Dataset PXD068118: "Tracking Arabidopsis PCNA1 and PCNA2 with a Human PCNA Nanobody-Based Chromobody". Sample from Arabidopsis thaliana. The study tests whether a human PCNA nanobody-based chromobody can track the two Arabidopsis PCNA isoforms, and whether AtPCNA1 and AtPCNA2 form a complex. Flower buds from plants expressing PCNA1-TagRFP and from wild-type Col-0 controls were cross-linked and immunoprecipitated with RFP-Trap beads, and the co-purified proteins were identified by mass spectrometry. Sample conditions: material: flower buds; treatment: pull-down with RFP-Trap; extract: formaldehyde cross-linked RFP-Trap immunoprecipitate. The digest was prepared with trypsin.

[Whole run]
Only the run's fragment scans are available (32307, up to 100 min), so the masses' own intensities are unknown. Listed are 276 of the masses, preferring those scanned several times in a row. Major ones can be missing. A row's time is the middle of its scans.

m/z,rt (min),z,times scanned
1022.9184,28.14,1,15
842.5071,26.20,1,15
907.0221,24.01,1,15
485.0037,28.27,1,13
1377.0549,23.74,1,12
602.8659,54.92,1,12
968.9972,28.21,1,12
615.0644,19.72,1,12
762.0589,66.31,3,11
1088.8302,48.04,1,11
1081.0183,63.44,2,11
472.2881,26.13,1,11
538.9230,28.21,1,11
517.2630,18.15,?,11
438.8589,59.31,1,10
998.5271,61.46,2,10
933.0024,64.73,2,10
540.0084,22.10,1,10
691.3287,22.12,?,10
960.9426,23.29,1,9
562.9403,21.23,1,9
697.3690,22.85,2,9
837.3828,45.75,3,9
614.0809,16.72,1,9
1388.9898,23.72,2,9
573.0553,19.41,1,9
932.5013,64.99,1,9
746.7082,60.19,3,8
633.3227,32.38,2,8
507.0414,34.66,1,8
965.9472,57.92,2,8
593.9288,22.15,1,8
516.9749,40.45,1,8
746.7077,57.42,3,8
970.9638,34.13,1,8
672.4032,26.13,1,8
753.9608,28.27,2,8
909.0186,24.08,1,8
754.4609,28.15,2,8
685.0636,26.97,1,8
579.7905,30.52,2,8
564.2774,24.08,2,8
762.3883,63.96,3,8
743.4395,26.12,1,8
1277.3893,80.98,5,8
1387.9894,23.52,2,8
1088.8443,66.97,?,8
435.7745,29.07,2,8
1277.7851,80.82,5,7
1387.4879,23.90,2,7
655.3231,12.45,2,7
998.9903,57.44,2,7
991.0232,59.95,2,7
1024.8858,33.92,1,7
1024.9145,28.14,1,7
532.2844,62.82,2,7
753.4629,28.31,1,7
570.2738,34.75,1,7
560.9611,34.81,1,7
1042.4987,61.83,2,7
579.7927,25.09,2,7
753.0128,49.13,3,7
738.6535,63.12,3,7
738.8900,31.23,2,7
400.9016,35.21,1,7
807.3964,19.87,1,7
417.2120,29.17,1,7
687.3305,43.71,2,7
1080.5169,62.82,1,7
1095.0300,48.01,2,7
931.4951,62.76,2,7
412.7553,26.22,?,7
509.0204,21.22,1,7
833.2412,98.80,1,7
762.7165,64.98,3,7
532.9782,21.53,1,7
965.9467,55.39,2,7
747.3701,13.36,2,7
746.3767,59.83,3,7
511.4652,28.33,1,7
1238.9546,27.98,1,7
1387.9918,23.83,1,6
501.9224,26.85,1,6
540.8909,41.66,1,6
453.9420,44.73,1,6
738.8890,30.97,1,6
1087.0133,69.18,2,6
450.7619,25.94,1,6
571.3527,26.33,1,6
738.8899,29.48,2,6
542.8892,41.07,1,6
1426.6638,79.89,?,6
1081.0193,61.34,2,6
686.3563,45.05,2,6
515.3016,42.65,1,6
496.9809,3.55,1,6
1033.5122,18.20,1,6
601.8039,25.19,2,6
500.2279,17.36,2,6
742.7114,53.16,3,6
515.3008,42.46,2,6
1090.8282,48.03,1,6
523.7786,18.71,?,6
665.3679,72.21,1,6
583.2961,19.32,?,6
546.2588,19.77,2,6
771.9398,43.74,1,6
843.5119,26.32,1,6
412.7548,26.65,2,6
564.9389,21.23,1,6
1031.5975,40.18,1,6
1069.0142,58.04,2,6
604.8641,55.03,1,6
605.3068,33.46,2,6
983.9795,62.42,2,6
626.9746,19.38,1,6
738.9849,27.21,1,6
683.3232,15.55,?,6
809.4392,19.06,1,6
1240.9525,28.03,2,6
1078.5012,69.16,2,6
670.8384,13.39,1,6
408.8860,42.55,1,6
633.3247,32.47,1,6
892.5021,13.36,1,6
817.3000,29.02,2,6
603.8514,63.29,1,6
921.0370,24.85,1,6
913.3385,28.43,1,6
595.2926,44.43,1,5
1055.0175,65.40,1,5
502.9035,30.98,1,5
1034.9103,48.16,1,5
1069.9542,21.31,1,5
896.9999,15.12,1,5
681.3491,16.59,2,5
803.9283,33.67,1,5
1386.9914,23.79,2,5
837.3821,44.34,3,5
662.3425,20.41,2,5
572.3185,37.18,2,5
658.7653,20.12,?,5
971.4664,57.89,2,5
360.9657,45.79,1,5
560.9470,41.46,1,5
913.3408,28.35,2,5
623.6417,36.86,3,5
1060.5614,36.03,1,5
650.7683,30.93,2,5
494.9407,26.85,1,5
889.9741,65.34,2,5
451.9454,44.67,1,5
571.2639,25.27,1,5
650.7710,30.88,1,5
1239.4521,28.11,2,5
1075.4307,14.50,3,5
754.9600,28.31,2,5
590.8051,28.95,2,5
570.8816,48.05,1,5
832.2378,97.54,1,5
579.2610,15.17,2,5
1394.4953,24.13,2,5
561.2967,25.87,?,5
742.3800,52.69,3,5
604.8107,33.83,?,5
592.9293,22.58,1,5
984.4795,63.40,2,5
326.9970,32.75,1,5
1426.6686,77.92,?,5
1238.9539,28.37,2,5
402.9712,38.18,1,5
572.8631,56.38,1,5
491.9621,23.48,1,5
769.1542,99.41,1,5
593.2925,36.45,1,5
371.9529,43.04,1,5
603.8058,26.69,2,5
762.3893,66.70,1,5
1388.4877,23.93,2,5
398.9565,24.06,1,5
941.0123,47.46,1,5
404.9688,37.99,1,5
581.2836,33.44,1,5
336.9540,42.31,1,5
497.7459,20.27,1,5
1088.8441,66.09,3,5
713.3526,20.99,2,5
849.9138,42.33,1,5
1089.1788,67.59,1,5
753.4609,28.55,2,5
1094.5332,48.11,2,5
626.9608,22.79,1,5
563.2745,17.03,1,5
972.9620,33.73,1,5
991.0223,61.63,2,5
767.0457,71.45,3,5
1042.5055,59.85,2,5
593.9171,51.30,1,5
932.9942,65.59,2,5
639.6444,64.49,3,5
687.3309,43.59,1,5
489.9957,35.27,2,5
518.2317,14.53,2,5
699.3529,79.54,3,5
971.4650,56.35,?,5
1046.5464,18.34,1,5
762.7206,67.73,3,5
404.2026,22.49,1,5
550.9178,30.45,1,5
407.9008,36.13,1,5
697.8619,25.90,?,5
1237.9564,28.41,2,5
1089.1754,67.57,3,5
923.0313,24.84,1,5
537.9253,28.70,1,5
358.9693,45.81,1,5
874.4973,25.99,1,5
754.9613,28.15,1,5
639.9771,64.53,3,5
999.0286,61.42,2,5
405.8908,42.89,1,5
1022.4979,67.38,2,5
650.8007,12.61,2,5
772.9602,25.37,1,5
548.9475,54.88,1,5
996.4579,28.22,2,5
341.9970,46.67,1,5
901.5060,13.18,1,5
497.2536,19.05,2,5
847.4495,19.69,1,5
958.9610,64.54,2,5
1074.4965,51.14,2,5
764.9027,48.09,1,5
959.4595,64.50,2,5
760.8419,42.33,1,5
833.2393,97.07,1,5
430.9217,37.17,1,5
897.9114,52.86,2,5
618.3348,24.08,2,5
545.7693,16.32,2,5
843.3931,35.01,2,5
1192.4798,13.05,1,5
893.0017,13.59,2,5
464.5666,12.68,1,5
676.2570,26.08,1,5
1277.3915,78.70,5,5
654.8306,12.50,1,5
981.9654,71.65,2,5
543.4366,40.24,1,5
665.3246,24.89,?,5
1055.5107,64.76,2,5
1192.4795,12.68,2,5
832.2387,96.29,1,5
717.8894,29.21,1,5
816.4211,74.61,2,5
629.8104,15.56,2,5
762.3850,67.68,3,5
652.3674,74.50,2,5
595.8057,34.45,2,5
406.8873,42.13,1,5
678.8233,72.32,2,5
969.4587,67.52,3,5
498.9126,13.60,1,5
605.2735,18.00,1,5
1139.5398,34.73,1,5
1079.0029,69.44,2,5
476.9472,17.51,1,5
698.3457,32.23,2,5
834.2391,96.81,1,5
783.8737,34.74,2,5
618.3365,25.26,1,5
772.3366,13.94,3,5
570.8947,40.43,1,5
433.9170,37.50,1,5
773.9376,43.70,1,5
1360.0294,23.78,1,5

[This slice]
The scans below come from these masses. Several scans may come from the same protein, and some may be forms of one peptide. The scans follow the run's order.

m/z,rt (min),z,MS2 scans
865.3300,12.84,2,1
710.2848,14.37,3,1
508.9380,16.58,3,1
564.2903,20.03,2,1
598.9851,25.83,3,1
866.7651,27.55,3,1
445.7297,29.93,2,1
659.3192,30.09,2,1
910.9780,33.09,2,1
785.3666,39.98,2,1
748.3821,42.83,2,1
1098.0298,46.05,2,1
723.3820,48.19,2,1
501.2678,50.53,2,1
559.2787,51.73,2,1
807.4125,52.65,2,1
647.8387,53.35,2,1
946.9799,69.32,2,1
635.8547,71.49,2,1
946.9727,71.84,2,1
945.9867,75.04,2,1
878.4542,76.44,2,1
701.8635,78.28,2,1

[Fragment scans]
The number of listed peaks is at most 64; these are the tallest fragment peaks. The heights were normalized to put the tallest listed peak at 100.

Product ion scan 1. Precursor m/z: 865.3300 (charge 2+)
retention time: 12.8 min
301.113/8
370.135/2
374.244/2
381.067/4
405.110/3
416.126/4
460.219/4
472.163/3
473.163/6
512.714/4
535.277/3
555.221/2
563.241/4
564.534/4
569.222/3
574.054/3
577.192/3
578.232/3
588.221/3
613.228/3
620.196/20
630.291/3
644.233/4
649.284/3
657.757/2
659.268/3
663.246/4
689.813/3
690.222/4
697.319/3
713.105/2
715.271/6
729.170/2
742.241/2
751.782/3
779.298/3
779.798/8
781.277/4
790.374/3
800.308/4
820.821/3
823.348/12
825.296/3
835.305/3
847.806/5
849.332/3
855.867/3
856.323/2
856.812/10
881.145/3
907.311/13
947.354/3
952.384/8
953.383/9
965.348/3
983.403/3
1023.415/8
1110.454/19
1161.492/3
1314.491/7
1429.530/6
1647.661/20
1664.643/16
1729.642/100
Assignments: [(301.113, "b4"), (374.244, "y3"), (473.163, "b6"), (620.196, "b7"), (657.757, "y11^2+"), (715.271, "y12^2+"), (779.298, "y14^2+"), (823.348, "y6"), (856.323, "prec-H2O^2+"), (856.812, "prec-NH3^2+"), (907.311, "b10"), (952.384, "y7"), (953.383, "y7 isotope"), (1023.415, "y8"), (1110.454, "y9"), (1314.491, "y11"), (1429.530, "y12"), (1729.642, "prec")]
Proposed peptide: DGGADGM[+15.9949]SAEC[+57.0215]EC[+57.0215]NIK (confidence 0.99)

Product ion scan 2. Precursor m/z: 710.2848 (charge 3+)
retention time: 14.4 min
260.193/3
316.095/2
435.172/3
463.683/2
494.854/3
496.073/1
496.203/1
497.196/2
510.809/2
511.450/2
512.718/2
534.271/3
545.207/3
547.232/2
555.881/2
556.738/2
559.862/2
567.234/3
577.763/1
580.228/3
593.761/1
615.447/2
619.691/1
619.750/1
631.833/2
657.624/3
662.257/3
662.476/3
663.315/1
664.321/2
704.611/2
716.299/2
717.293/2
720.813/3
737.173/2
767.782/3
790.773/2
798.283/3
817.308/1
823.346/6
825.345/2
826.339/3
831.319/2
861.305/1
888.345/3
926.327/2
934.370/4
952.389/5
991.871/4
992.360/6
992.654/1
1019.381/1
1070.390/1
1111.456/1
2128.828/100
Against scan 1, the neutral mass is about 399.19 Da heavier. The peaks in common include scan 1's y6 and y7. Shifted by that mass: scan 1's b7 to 1019.381 (b11 here).
Assignments: [(260.193, "y2"), (534.271, "y4"), (545.207, "b12-NH3^2+"), (580.228, "b13-H2O^2+"), (663.315, "y5"), (704.611, "prec-NH3^3+"), (716.299, "b8"), (798.283, "b16^2+"), (823.346, "y6"), (831.319, "b9"), (888.345, "b10"), (926.327, "b18-H2O^2+"), (934.370, "y7-H2O"), (952.389, "y7"), (991.871, "b19^2+"), (1019.381, "b11"), (2128.828, "prec")]
Proposed peptide: GSDRDGGADGMSAEC[+57.0215]EC[+57.0215]NIK (confidence 0.99)

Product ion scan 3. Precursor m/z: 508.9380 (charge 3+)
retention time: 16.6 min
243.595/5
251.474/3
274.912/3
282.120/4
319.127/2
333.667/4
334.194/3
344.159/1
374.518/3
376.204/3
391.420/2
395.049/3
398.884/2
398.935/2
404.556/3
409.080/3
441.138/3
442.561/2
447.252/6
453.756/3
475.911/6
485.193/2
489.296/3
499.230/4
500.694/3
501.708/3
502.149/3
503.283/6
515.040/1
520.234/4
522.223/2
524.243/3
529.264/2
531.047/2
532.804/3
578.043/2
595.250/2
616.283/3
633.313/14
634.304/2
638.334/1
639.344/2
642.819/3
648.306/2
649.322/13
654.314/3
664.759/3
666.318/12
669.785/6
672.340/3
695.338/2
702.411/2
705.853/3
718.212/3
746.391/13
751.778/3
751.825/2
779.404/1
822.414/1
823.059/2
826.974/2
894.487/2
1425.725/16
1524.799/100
Assignments: [(333.667, "b6^2+"), (475.911, "y12^3+"), (503.283, "b9^2+"), (520.234, "y4"), (529.264, "b5"), (616.283, "y5-NH3"), (633.313, "y5"), (648.306, "b6-H2O"), (649.322, "y11^2+"), (666.318, "b6"), (746.391, "y6"), (779.404, "b7"), (1425.725, "y12"), (1524.799, "prec")]
Proposed peptide: VKEGDHIIIGQC[+57.0215]R (confidence 0.50) / VKEGDHLIIGQC[+57.0215]R (confidence 0.50)
I/L variants: identical fragment masses.

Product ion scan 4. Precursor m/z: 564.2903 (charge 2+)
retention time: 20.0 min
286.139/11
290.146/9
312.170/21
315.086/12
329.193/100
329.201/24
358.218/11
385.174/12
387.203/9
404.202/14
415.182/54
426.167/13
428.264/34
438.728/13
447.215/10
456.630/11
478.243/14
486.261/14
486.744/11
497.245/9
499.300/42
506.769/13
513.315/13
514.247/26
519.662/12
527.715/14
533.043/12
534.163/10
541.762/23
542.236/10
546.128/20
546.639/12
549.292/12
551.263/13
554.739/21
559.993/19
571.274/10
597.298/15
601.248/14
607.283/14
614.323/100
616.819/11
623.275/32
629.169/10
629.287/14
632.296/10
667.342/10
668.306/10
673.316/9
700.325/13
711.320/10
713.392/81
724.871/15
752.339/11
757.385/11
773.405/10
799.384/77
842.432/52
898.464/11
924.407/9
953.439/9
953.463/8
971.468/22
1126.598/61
Assignments: [(286.139, "b3"), (312.170, "y3-NH3"), (329.193, "y3"), (415.182, "b4"), (428.264, "y4"), (499.300, "y5"), (514.247, "b5"), (597.298, "y6-NH3"), (614.323, "y6"), (629.287, "b6"), (700.325, "b7"), (713.392, "y7"), (799.384, "b8"), (842.432, "y8"), (953.463, "b10"), (971.468, "y9")]
Proposed peptide: GVEEVDAVPGR (confidence 0.99)

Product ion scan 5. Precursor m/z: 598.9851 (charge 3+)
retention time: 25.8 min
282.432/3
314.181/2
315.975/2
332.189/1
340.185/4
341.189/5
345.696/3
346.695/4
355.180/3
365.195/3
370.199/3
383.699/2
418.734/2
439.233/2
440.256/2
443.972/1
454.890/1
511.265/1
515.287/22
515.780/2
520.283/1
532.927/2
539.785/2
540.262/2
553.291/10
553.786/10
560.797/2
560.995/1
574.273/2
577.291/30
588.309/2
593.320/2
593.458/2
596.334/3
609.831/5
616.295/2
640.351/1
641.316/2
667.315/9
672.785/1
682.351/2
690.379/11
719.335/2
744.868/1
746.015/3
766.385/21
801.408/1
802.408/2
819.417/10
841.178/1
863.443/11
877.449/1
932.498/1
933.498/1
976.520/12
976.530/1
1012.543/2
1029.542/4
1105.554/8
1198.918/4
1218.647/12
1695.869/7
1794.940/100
Assignments: [(314.181, "y3-H2O"), (332.189, "y3"), (340.185, "PIE internal"), (345.696, "y7^2+"), (365.195, "HQV internal"), (383.699, "b8^2+"), (515.287, "y10^2+"), (553.291, "b11^2+"), (577.291, "y6"), (609.831, "b12^2+"), (667.315, "b7"), (690.379, "y7"), (766.385, "b8"), (801.408, "y8-H2O"), (802.408, "y8-NH3"), (819.417, "y8"), (863.443, "b9"), (932.498, "y9"), (976.520, "b10"), (1012.543, "y10-NH3"), (1029.542, "y10"), (1105.554, "b11"), (1218.647, "b12"), (1695.869, "y17"), (1794.940, "prec")]
Proposed peptide: VGGSTHQVPIEIGSTQGK (confidence 0.90)

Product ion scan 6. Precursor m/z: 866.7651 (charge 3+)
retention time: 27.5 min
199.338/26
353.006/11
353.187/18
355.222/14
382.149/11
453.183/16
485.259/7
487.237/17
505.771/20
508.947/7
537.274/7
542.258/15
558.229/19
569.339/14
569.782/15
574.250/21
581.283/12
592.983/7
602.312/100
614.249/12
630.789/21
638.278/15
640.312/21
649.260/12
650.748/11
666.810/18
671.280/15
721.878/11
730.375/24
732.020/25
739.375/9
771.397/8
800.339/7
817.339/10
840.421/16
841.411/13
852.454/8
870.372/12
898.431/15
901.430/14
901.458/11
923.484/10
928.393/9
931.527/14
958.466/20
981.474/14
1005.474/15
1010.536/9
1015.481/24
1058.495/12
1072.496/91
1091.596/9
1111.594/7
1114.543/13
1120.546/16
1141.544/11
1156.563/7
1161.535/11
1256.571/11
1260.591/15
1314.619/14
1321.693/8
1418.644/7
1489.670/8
Assignments: [(602.312, "y6"), (630.789, "y16^2+"), (730.375, "y8"), (840.421, "b11"), (901.430, "y11"), (958.466, "y12"), (1010.536, "b13"), (1015.481, "y13"), (1072.496, "y14"), (1091.596, "b14-H2O"), (1114.543, "y29^2+"), (1141.544, "y15-H2O"), (1260.591, "y16"), (1418.644, "y18"), (1489.670, "y19")]
Proposed peptide: LASVPSGGGGGVAVASATSGGGGGGGAPAAESK (confidence 0.90)

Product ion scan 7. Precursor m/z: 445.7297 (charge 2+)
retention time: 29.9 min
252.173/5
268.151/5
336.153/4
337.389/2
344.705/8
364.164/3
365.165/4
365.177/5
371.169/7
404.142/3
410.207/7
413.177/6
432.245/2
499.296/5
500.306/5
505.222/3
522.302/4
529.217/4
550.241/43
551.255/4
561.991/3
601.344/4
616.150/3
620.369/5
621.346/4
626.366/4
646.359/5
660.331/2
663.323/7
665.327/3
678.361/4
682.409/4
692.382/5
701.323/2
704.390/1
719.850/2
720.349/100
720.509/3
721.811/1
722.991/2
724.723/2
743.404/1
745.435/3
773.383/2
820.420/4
Assignments: [(364.164, "y3"), (410.207, "y7^2+"), (550.241, "y4"), (663.323, "y5"), (720.349, "y6")]
Proposed peptide: AVGIWGC[+57.0215]K (confidence 0.85)

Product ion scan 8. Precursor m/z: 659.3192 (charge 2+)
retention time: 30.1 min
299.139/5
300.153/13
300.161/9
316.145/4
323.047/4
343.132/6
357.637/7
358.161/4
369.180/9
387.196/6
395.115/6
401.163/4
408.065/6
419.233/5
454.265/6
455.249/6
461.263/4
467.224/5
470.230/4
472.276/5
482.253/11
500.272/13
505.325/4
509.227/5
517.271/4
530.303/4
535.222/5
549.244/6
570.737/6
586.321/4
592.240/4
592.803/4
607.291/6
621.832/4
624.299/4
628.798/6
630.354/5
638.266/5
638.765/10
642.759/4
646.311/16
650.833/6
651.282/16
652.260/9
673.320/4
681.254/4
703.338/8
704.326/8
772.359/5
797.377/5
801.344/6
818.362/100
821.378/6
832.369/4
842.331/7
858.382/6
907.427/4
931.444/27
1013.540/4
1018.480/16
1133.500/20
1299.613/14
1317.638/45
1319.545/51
Assignments: [(300.153, "b3"), (369.180, "b4-H2O"), (401.163, "DLDG internal"), (472.276, "a5"), (482.253, "b5-H2O"), (500.272, "b5"), (646.311, "y6"), (703.338, "y7"), (801.344, "y8-NH3"), (818.362, "y8"), (858.382, "b9"), (931.444, "y9"), (1018.480, "y10"), (1133.500, "y11")]
Proposed peptide: AIN[+0.9840]SLN[+0.9840]GADLDGR (confidence 0.99)

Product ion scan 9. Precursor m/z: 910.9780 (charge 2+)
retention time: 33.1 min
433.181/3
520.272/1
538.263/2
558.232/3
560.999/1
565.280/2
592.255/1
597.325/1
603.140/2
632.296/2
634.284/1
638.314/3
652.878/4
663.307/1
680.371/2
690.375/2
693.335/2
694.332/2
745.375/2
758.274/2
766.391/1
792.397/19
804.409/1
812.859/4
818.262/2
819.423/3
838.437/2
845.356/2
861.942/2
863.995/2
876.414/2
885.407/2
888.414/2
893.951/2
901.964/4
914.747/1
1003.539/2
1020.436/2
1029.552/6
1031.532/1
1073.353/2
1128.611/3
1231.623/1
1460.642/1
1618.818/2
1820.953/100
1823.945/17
Assignments: [(520.272, "y5"), (565.280, "b6"), (690.375, "y7"), (693.335, "b7"), (745.375, "b15^2+"), (792.397, "b8"), (819.423, "y8"), (901.964, "prec-H2O^2+"), (1029.552, "y10"), (1128.611, "y11"), (1820.953, "prec")]
Proposed peptide: [+26.0157]-VGGSTHQVPIEIGSTQGK (confidence 0.35)

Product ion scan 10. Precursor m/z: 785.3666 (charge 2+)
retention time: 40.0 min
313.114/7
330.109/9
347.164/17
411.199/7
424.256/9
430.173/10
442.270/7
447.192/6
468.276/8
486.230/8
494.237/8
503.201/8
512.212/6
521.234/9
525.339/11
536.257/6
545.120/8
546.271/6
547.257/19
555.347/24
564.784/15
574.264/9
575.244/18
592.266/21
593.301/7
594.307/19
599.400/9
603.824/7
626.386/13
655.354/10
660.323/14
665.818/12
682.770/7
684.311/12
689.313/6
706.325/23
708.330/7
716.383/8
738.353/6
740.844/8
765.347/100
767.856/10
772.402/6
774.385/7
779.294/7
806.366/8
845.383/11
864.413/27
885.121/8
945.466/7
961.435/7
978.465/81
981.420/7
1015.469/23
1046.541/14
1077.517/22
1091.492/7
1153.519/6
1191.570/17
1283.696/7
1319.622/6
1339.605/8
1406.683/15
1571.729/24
Assignments: [(347.164, "y3"), (494.237, "y4"), (574.264, "b5-H2O"), (575.244, "b5-NH3"), (592.266, "b5"), (593.301, "y5"), (660.323, "y12^2+"), (706.325, "b6"), (708.330, "y6"), (765.347, "y7"), (845.383, "b8-NH3"), (864.413, "y8"), (961.435, "y9-NH3"), (978.465, "y9"), (1077.517, "y10"), (1191.570, "y11"), (1319.622, "y12"), (1406.683, "y13")]
Proposed peptide: YSQNVNVGDVFN[+0.9840]GR (confidence 0.95)

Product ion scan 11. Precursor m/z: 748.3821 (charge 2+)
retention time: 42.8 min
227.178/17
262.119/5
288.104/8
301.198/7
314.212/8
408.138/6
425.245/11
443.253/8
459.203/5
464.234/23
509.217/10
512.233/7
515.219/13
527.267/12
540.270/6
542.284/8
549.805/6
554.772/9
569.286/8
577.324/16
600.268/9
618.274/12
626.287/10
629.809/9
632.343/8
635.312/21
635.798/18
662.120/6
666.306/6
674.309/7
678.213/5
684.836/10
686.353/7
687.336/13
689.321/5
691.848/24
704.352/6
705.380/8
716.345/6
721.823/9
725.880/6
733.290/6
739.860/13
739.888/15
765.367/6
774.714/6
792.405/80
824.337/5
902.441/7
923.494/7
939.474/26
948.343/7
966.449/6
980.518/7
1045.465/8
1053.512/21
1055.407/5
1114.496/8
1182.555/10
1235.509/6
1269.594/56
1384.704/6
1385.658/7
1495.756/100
Assignments: [(227.178, "b2"), (262.119, "NF internal"), (314.212, "b3"), (425.245, "b4-H2O"), (443.253, "b4"), (464.234, "y4"), (527.267, "y9^2+"), (540.270, "b5-NH3"), (577.324, "y5"), (626.287, "y11-H2O^2+"), (635.312, "y11^2+"), (686.353, "b6-H2O"), (687.336, "b6-NH3"), (691.848, "y12^2+"), (704.352, "b6"), (705.380, "y6"), (739.860, "prec-NH3^2+"), (792.405, "y7"), (902.441, "b8-NH3"), (939.474, "y8"), (1053.512, "y9"), (1182.555, "y10"), (1269.594, "y11")]
Proposed peptide: LLSENFSQLDTTK (confidence 0.99)

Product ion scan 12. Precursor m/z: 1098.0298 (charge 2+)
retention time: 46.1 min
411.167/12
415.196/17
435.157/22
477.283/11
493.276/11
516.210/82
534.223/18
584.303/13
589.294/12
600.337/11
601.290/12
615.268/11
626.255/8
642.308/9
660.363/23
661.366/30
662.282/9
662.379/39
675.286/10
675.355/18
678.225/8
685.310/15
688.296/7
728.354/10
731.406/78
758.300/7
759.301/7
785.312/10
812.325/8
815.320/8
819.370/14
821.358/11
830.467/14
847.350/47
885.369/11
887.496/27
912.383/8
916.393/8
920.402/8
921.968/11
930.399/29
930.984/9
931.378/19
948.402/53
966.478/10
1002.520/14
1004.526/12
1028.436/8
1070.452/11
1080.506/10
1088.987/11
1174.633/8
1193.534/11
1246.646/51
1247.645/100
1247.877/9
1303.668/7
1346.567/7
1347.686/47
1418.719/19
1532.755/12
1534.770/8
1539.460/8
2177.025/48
Assignments: [(415.196, "QNAT internal"), (435.157, "b4"), (516.210, "b5-H2O"), (534.223, "b5"), (660.363, "y6"), (661.366, "y6 isotope"), (662.282, "b6"), (731.406, "y7"), (758.300, "b7-H2O"), (759.301, "b7-NH3"), (819.370, "a8"), (830.467, "y8"), (847.350, "b8"), (887.496, "y9"), (921.968, "y18-H2O^2+"), (930.399, "b9-H2O"), (930.984, "y18^2+"), (931.378, "b9-NH3"), (948.402, "b9"), (1002.520, "y10"), (1028.436, "b10-NH3"), (1246.646, "y12"), (1247.645, "y12 isotope"), (1346.567, "b13-H2O"), (1347.686, "y13"), (1418.719, "y14"), (1532.755, "y15")]
Proposed peptide: DMSTVQNATPFN[+0.9840]GVAPSTTVR isolated at M+1 (confidence 0.90)

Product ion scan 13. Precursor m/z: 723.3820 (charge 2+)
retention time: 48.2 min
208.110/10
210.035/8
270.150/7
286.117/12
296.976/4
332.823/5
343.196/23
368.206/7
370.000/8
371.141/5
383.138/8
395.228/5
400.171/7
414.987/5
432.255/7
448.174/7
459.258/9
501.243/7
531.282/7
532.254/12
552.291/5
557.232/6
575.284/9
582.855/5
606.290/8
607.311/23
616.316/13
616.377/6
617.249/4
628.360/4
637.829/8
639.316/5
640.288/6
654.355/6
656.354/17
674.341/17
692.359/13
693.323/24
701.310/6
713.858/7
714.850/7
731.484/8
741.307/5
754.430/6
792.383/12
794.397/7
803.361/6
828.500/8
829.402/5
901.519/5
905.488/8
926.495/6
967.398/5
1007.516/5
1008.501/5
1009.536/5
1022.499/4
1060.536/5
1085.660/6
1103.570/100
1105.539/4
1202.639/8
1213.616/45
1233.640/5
Assignments: [(343.196, "b3"), (552.291, "y10^2+"), (606.290, "y5"), (607.311, "y11-H2O^2+"), (616.316, "y11^2+"), (693.323, "y6"), (792.383, "y7"), (905.488, "y8"), (1103.570, "y10"), (1213.616, "y11-H2O")]
Proposed peptide: TLQPTIVSASWDK (confidence 0.99)

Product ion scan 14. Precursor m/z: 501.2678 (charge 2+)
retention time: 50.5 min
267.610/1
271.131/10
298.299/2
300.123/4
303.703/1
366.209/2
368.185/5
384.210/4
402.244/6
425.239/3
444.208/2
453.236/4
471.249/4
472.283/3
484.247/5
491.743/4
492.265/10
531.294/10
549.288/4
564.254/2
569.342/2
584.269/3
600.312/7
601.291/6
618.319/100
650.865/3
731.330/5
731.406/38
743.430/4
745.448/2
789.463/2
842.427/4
Assignments: -
Proposed peptide: unassigned

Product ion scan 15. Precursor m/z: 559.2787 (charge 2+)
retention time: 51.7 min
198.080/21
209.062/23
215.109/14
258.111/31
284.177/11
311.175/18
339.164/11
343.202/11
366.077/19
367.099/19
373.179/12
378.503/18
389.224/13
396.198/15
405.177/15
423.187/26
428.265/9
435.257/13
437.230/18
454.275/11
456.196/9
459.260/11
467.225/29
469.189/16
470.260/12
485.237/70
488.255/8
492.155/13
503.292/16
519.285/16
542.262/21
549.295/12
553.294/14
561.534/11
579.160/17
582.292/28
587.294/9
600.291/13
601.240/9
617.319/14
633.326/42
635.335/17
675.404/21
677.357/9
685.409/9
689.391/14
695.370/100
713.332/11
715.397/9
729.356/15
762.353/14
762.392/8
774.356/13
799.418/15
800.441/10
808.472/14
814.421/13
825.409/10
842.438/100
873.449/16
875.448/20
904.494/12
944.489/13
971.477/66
Assignments: [(258.111, "y2-H2O"), (339.164, "b3-NH3"), (405.177, "y3-H2O"), (423.187, "y3"), (467.225, "b4-H2O"), (485.237, "b4"), (582.292, "b5"), (633.326, "y5"), (677.357, "b6-H2O"), (695.370, "b6"), (762.353, "y6"), (825.409, "b7-NH3"), (842.438, "b7"), (875.448, "y7"), (971.477, "b8")]
Proposed peptide: QNLEPLFEQ (confidence 0.99)

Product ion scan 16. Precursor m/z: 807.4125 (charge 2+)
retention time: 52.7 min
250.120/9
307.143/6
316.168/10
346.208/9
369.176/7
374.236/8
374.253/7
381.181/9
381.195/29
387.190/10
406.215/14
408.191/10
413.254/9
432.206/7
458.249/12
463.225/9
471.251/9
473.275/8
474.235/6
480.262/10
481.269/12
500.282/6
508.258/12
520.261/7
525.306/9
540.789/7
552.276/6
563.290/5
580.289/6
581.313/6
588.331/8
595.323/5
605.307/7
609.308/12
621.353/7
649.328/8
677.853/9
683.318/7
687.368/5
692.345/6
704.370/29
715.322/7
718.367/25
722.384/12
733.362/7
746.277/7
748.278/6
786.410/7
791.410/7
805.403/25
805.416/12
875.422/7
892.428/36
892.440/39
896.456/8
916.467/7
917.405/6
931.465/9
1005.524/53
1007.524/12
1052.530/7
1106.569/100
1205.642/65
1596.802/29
Assignments: [(374.236, "y3"), (480.262, "a5"), (508.258, "b5"), (581.313, "a6"), (609.308, "b6"), (704.370, "b7-H2O"), (718.367, "y6"), (722.384, "b7"), (791.410, "b8-H2O"), (805.403, "y7"), (875.422, "y8-NH3"), (892.440, "y8"), (896.456, "b9"), (1005.524, "y9"), (1106.569, "y10"), (1205.642, "y11")]
Proposed peptide: GFGFVTLSSSQEVQK (confidence 0.99)

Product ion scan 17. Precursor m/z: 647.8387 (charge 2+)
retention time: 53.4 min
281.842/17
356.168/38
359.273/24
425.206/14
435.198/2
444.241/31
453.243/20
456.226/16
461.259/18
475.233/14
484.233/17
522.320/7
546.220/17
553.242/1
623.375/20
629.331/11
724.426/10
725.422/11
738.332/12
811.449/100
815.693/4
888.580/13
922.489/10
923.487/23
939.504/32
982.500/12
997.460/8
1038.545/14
Assignments: [(356.168, "b3"), (461.259, "y8-H2O^2+"), (522.320, "y4"), (553.242, "b5-H2O"), (623.375, "y5"), (724.426, "y6"), (811.449, "y7"), (922.489, "y8-NH3"), (939.504, "y8")]
Proposed peptide: [-17.0265]-QMLQSTTYIVK (confidence 0.99)

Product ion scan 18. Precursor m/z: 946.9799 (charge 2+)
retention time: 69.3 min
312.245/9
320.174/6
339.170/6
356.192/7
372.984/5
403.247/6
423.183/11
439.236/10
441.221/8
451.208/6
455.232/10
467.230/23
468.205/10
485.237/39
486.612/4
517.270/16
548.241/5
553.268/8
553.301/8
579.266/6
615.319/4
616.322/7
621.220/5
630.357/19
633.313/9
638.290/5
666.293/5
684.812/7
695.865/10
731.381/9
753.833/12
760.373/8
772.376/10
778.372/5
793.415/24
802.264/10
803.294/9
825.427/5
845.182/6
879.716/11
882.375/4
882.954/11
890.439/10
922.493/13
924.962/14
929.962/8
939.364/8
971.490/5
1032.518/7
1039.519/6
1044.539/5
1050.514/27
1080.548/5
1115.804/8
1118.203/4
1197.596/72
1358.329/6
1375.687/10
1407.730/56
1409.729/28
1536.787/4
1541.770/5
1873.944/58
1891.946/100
Assignments: [(339.170, "b3-NH3"), (356.192, "b3"), (467.230, "b4-H2O"), (468.205, "b4-NH3"), (485.237, "b4"), (517.270, "y4"), (630.357, "y5"), (695.865, "y11-NH3^2+"), (760.373, "y12-NH3^2+"), (778.372, "PLFEQY internal"), (793.415, "y6"), (825.427, "y13^2+"), (971.490, "b8"), (1032.518, "y8-H2O"), (1050.514, "y8"), (1197.596, "y9"), (1375.687, "b11"), (1407.730, "y11"), (1536.787, "y12"), (1891.946, "prec")]
Proposed peptide: QNLEPLFEQYIN[+0.9840]NLR isolated at M+1 (confidence 0.90)

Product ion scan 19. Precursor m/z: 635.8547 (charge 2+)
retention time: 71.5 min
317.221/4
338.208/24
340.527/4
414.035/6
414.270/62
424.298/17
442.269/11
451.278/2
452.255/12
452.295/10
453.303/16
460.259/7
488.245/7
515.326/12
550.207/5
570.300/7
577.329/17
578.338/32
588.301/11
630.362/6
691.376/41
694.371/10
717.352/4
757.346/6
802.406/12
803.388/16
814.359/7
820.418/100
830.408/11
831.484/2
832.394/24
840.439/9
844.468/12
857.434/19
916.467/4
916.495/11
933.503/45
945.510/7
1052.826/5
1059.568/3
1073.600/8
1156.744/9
Assignments: [(317.221, "y3"), (338.208, "b3"), (414.270, "y4"), (577.329, "y5"), (691.376, "y6"), (694.371, "b6"), (802.406, "y7-H2O"), (803.388, "y7-NH3"), (820.418, "y7"), (857.434, "b7"), (916.467, "y8-NH3"), (933.503, "y8")]
Proposed peptide: [-17.0265]-QLLLENYPLGK (confidence 0.99)

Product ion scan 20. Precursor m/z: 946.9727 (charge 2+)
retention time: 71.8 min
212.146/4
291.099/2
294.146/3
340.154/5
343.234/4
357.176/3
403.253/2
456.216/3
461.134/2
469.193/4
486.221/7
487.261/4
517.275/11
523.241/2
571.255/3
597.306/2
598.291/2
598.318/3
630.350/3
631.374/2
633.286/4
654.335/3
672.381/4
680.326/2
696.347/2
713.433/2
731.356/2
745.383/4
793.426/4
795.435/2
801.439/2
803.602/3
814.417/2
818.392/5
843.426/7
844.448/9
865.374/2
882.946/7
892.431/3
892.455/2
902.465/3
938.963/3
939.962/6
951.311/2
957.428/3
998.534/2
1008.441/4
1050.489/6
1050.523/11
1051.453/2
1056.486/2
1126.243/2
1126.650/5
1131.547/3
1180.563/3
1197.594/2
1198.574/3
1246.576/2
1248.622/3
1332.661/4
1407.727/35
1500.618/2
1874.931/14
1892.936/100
Assignments: [(340.154, "b3-NH3"), (357.176, "b3"), (469.193, "b4-NH3"), (486.221, "b4"), (517.275, "y4"), (630.350, "y5"), (793.426, "y6"), (843.426, "b7"), (882.946, "y14^2+"), (1050.523, "y8"), (1180.563, "y9-NH3"), (1197.594, "y9"), (1246.576, "b10-NH3"), (1407.727, "y11"), (1892.936, "prec")]
Proposed peptide: QN[+0.9840]LEPLFEQYIN[+0.9840]NLR (confidence 0.65) / QN[+0.9840]LEPLFEQYINN[+0.9840]LR (confidence 0.35)
Same sequence; the site is what is uncertain.

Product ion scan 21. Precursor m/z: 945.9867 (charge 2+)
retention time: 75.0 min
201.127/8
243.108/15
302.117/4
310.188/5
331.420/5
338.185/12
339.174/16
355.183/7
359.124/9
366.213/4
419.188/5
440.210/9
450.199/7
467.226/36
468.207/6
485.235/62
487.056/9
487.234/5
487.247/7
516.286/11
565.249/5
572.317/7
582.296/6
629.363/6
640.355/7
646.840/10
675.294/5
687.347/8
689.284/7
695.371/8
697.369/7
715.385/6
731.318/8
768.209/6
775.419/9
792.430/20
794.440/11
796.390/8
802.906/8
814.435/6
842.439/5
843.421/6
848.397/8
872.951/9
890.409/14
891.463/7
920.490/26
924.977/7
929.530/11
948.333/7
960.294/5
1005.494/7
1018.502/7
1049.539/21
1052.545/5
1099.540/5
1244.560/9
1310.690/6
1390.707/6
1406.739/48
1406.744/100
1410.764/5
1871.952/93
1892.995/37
Against scan 15, the neutral mass is about 773.42 Da heavier. Recurring here: that scan's b4, b5, b6 and b7. Shifted by that mass: that scan's y5 to 1406.744 (y11 here).
Assignments: [(243.108, "b2"), (338.185, "b3-H2O"), (467.226, "b4-H2O"), (468.207, "b4-NH3"), (485.235, "b4"), (516.286, "y4"), (582.296, "b5"), (629.363, "y5"), (646.840, "y10-NH3^2+"), (695.371, "b6"), (775.419, "y6-NH3"), (792.430, "y6"), (842.439, "b7"), (872.951, "y14-H2O^2+"), (920.490, "y7"), (1049.539, "y8"), (1099.540, "b9"), (1406.744, "y11")]
Proposed peptide: QNLEPLFEQYINNLR (confidence 0.99)

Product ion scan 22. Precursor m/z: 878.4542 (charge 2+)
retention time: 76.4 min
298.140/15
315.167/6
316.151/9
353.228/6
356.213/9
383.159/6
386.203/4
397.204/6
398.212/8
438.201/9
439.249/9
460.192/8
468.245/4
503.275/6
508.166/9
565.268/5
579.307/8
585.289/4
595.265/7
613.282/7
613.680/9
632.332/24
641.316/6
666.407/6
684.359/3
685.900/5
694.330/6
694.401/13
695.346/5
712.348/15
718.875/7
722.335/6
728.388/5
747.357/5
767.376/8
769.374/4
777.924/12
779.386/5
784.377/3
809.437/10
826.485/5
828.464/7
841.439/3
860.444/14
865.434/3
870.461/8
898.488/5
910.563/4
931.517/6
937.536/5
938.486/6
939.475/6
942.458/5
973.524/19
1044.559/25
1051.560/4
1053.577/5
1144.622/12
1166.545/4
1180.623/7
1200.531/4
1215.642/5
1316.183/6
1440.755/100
Assignments: [(298.140, "b3-H2O"), (316.151, "b3"), (468.245, "PEAVA internal"), (503.275, "y4"), (585.289, "a6"), (595.265, "b6-H2O"), (613.282, "b6"), (632.332, "y5"), (684.359, "a7"), (694.330, "b7-H2O"), (712.348, "b7"), (747.357, "y6"), (860.444, "y7"), (973.524, "y8"), (1044.559, "y9"), (1440.755, "y13")]
Proposed peptide: DSLPEAVALLDEIENK (confidence 0.99)

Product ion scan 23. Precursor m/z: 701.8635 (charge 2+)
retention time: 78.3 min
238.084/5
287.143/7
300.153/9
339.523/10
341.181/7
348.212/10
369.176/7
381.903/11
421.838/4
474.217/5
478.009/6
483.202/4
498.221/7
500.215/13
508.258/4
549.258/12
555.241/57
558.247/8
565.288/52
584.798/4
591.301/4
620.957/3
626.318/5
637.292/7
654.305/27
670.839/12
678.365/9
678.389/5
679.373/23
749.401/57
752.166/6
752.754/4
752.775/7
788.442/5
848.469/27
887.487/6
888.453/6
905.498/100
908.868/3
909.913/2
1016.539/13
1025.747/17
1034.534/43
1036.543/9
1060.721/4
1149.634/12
Assignments: [(498.221, "y4"), (508.258, "b4"), (555.241, "y5"), (565.288, "b5"), (591.301, "y11-NH3^2+"), (637.292, "y6-NH3"), (654.305, "y6"), (678.365, "b6"), (749.401, "b7"), (848.469, "b8"), (887.487, "b9-H2O"), (888.453, "b9-NH3"), (905.498, "b9")]
Proposed peptide: GFRFGLAVGVHNE (confidence 0.99)

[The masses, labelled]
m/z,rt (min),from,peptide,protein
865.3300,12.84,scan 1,DGGADGM[+15.9949]SAEC[+57.0215]EC[+57.0215]NIK,"DSG1 of Homo sapiens, a contaminant"
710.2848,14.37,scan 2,GSDRDGGADGMSAEC[+57.0215]EC[+57.0215]NIK,"DSG1 of Homo sapiens, a contaminant"
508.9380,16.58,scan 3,VKEGDHIIIGQC[+57.0215]R (I or L uncertain),RPS11A
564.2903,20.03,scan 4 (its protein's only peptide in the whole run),GVEEVDAVPGR,MURE (rests on one peptide)
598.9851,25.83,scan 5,VGGSTHQVPIEIGSTQGK,rps7-A
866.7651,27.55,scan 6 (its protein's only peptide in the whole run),LASVPSGGGGGVAVASATSGGGGGGGAPAAESK,RPP2A (rests on one peptide)
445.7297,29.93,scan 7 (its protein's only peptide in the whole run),AVGIWGC[+57.0215]K,RPL37AC (rests on one peptide)
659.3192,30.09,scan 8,AIN[+0.9840]SLN[+0.9840]GADLDGR,CP29A
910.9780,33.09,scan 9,[+26.0157]-VGGSTHQVPIEIGSTQGK (only a guess),"rps7-A, if the peptide is right"
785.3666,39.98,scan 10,YSQNVNVGDVFN[+0.9840]GR,SRRP1
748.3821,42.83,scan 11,LLSENFSQLDTTK,SFGH
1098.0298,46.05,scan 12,DMSTVQNATPFN[+0.9840]GVAPSTTVR isolated at M+1,NIT1
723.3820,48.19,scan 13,TLQPTIVSASWDK,RACK1A
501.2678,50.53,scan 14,unknown,-
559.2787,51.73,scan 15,QNLEPLFEQ,"KRT6A of Homo sapiens (or a close relative), a contaminant"
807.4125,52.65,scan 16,GFGFVTLSSSQEVQK,CP29A
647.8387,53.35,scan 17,[-17.0265]-QMLQSTTYIVK,MOJ9.20
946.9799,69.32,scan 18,QNLEPLFEQYIN[+0.9840]NLR isolated at M+1,"KRT6A of Homo sapiens (or a close relative), a contaminant"
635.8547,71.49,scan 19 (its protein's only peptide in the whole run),[-17.0265]-QLLLENYPLGK,EXL4 (or a close relative) (rests on one peptide)
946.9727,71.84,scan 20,QN[+0.9840]LEPLFEQYIN[+0.9840]NLR (site uncertain),"KRT6A of Homo sapiens (or a close relative), a contaminant"
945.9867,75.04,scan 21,QNLEPLFEQYINNLR,"KRT6A of Homo sapiens (or a close relative), a contaminant"
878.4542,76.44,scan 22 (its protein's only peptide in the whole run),DSLPEAVALLDEIENK,At1g55890 (rests on one peptide)
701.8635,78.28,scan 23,GFRFGLAVGVHNE,NIT1 (or a close relative)

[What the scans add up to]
- Scans 1 and 2: 2 peptides of Desmoglein-1 (DSG1, Q02413, Homo sapiens), a common contaminant. These scans cover residues 239-258 of its 1049 residues.
- Scans 8 and 16: 2 peptides of 29 kDa ribonucleoprotein, chloroplastic (CP29A, Q43349). These scans cover residues 299-326 of its 342 residues.
- Scans 12 and 23: 2 peptides of Nitrilase 1 (NIT1, P32961). These scans cover residues 6-26 and 74-86 of its 346 residues. 1 of the peptides could also come from a close relative.
- Scans 15, 18, 20 and 21: 2 peptides of Keratin, type II cytoskeletal 6A (KRT6A, P02538, Homo sapiens), a common contaminant. These scans cover residues 208-222 of its 564 residues.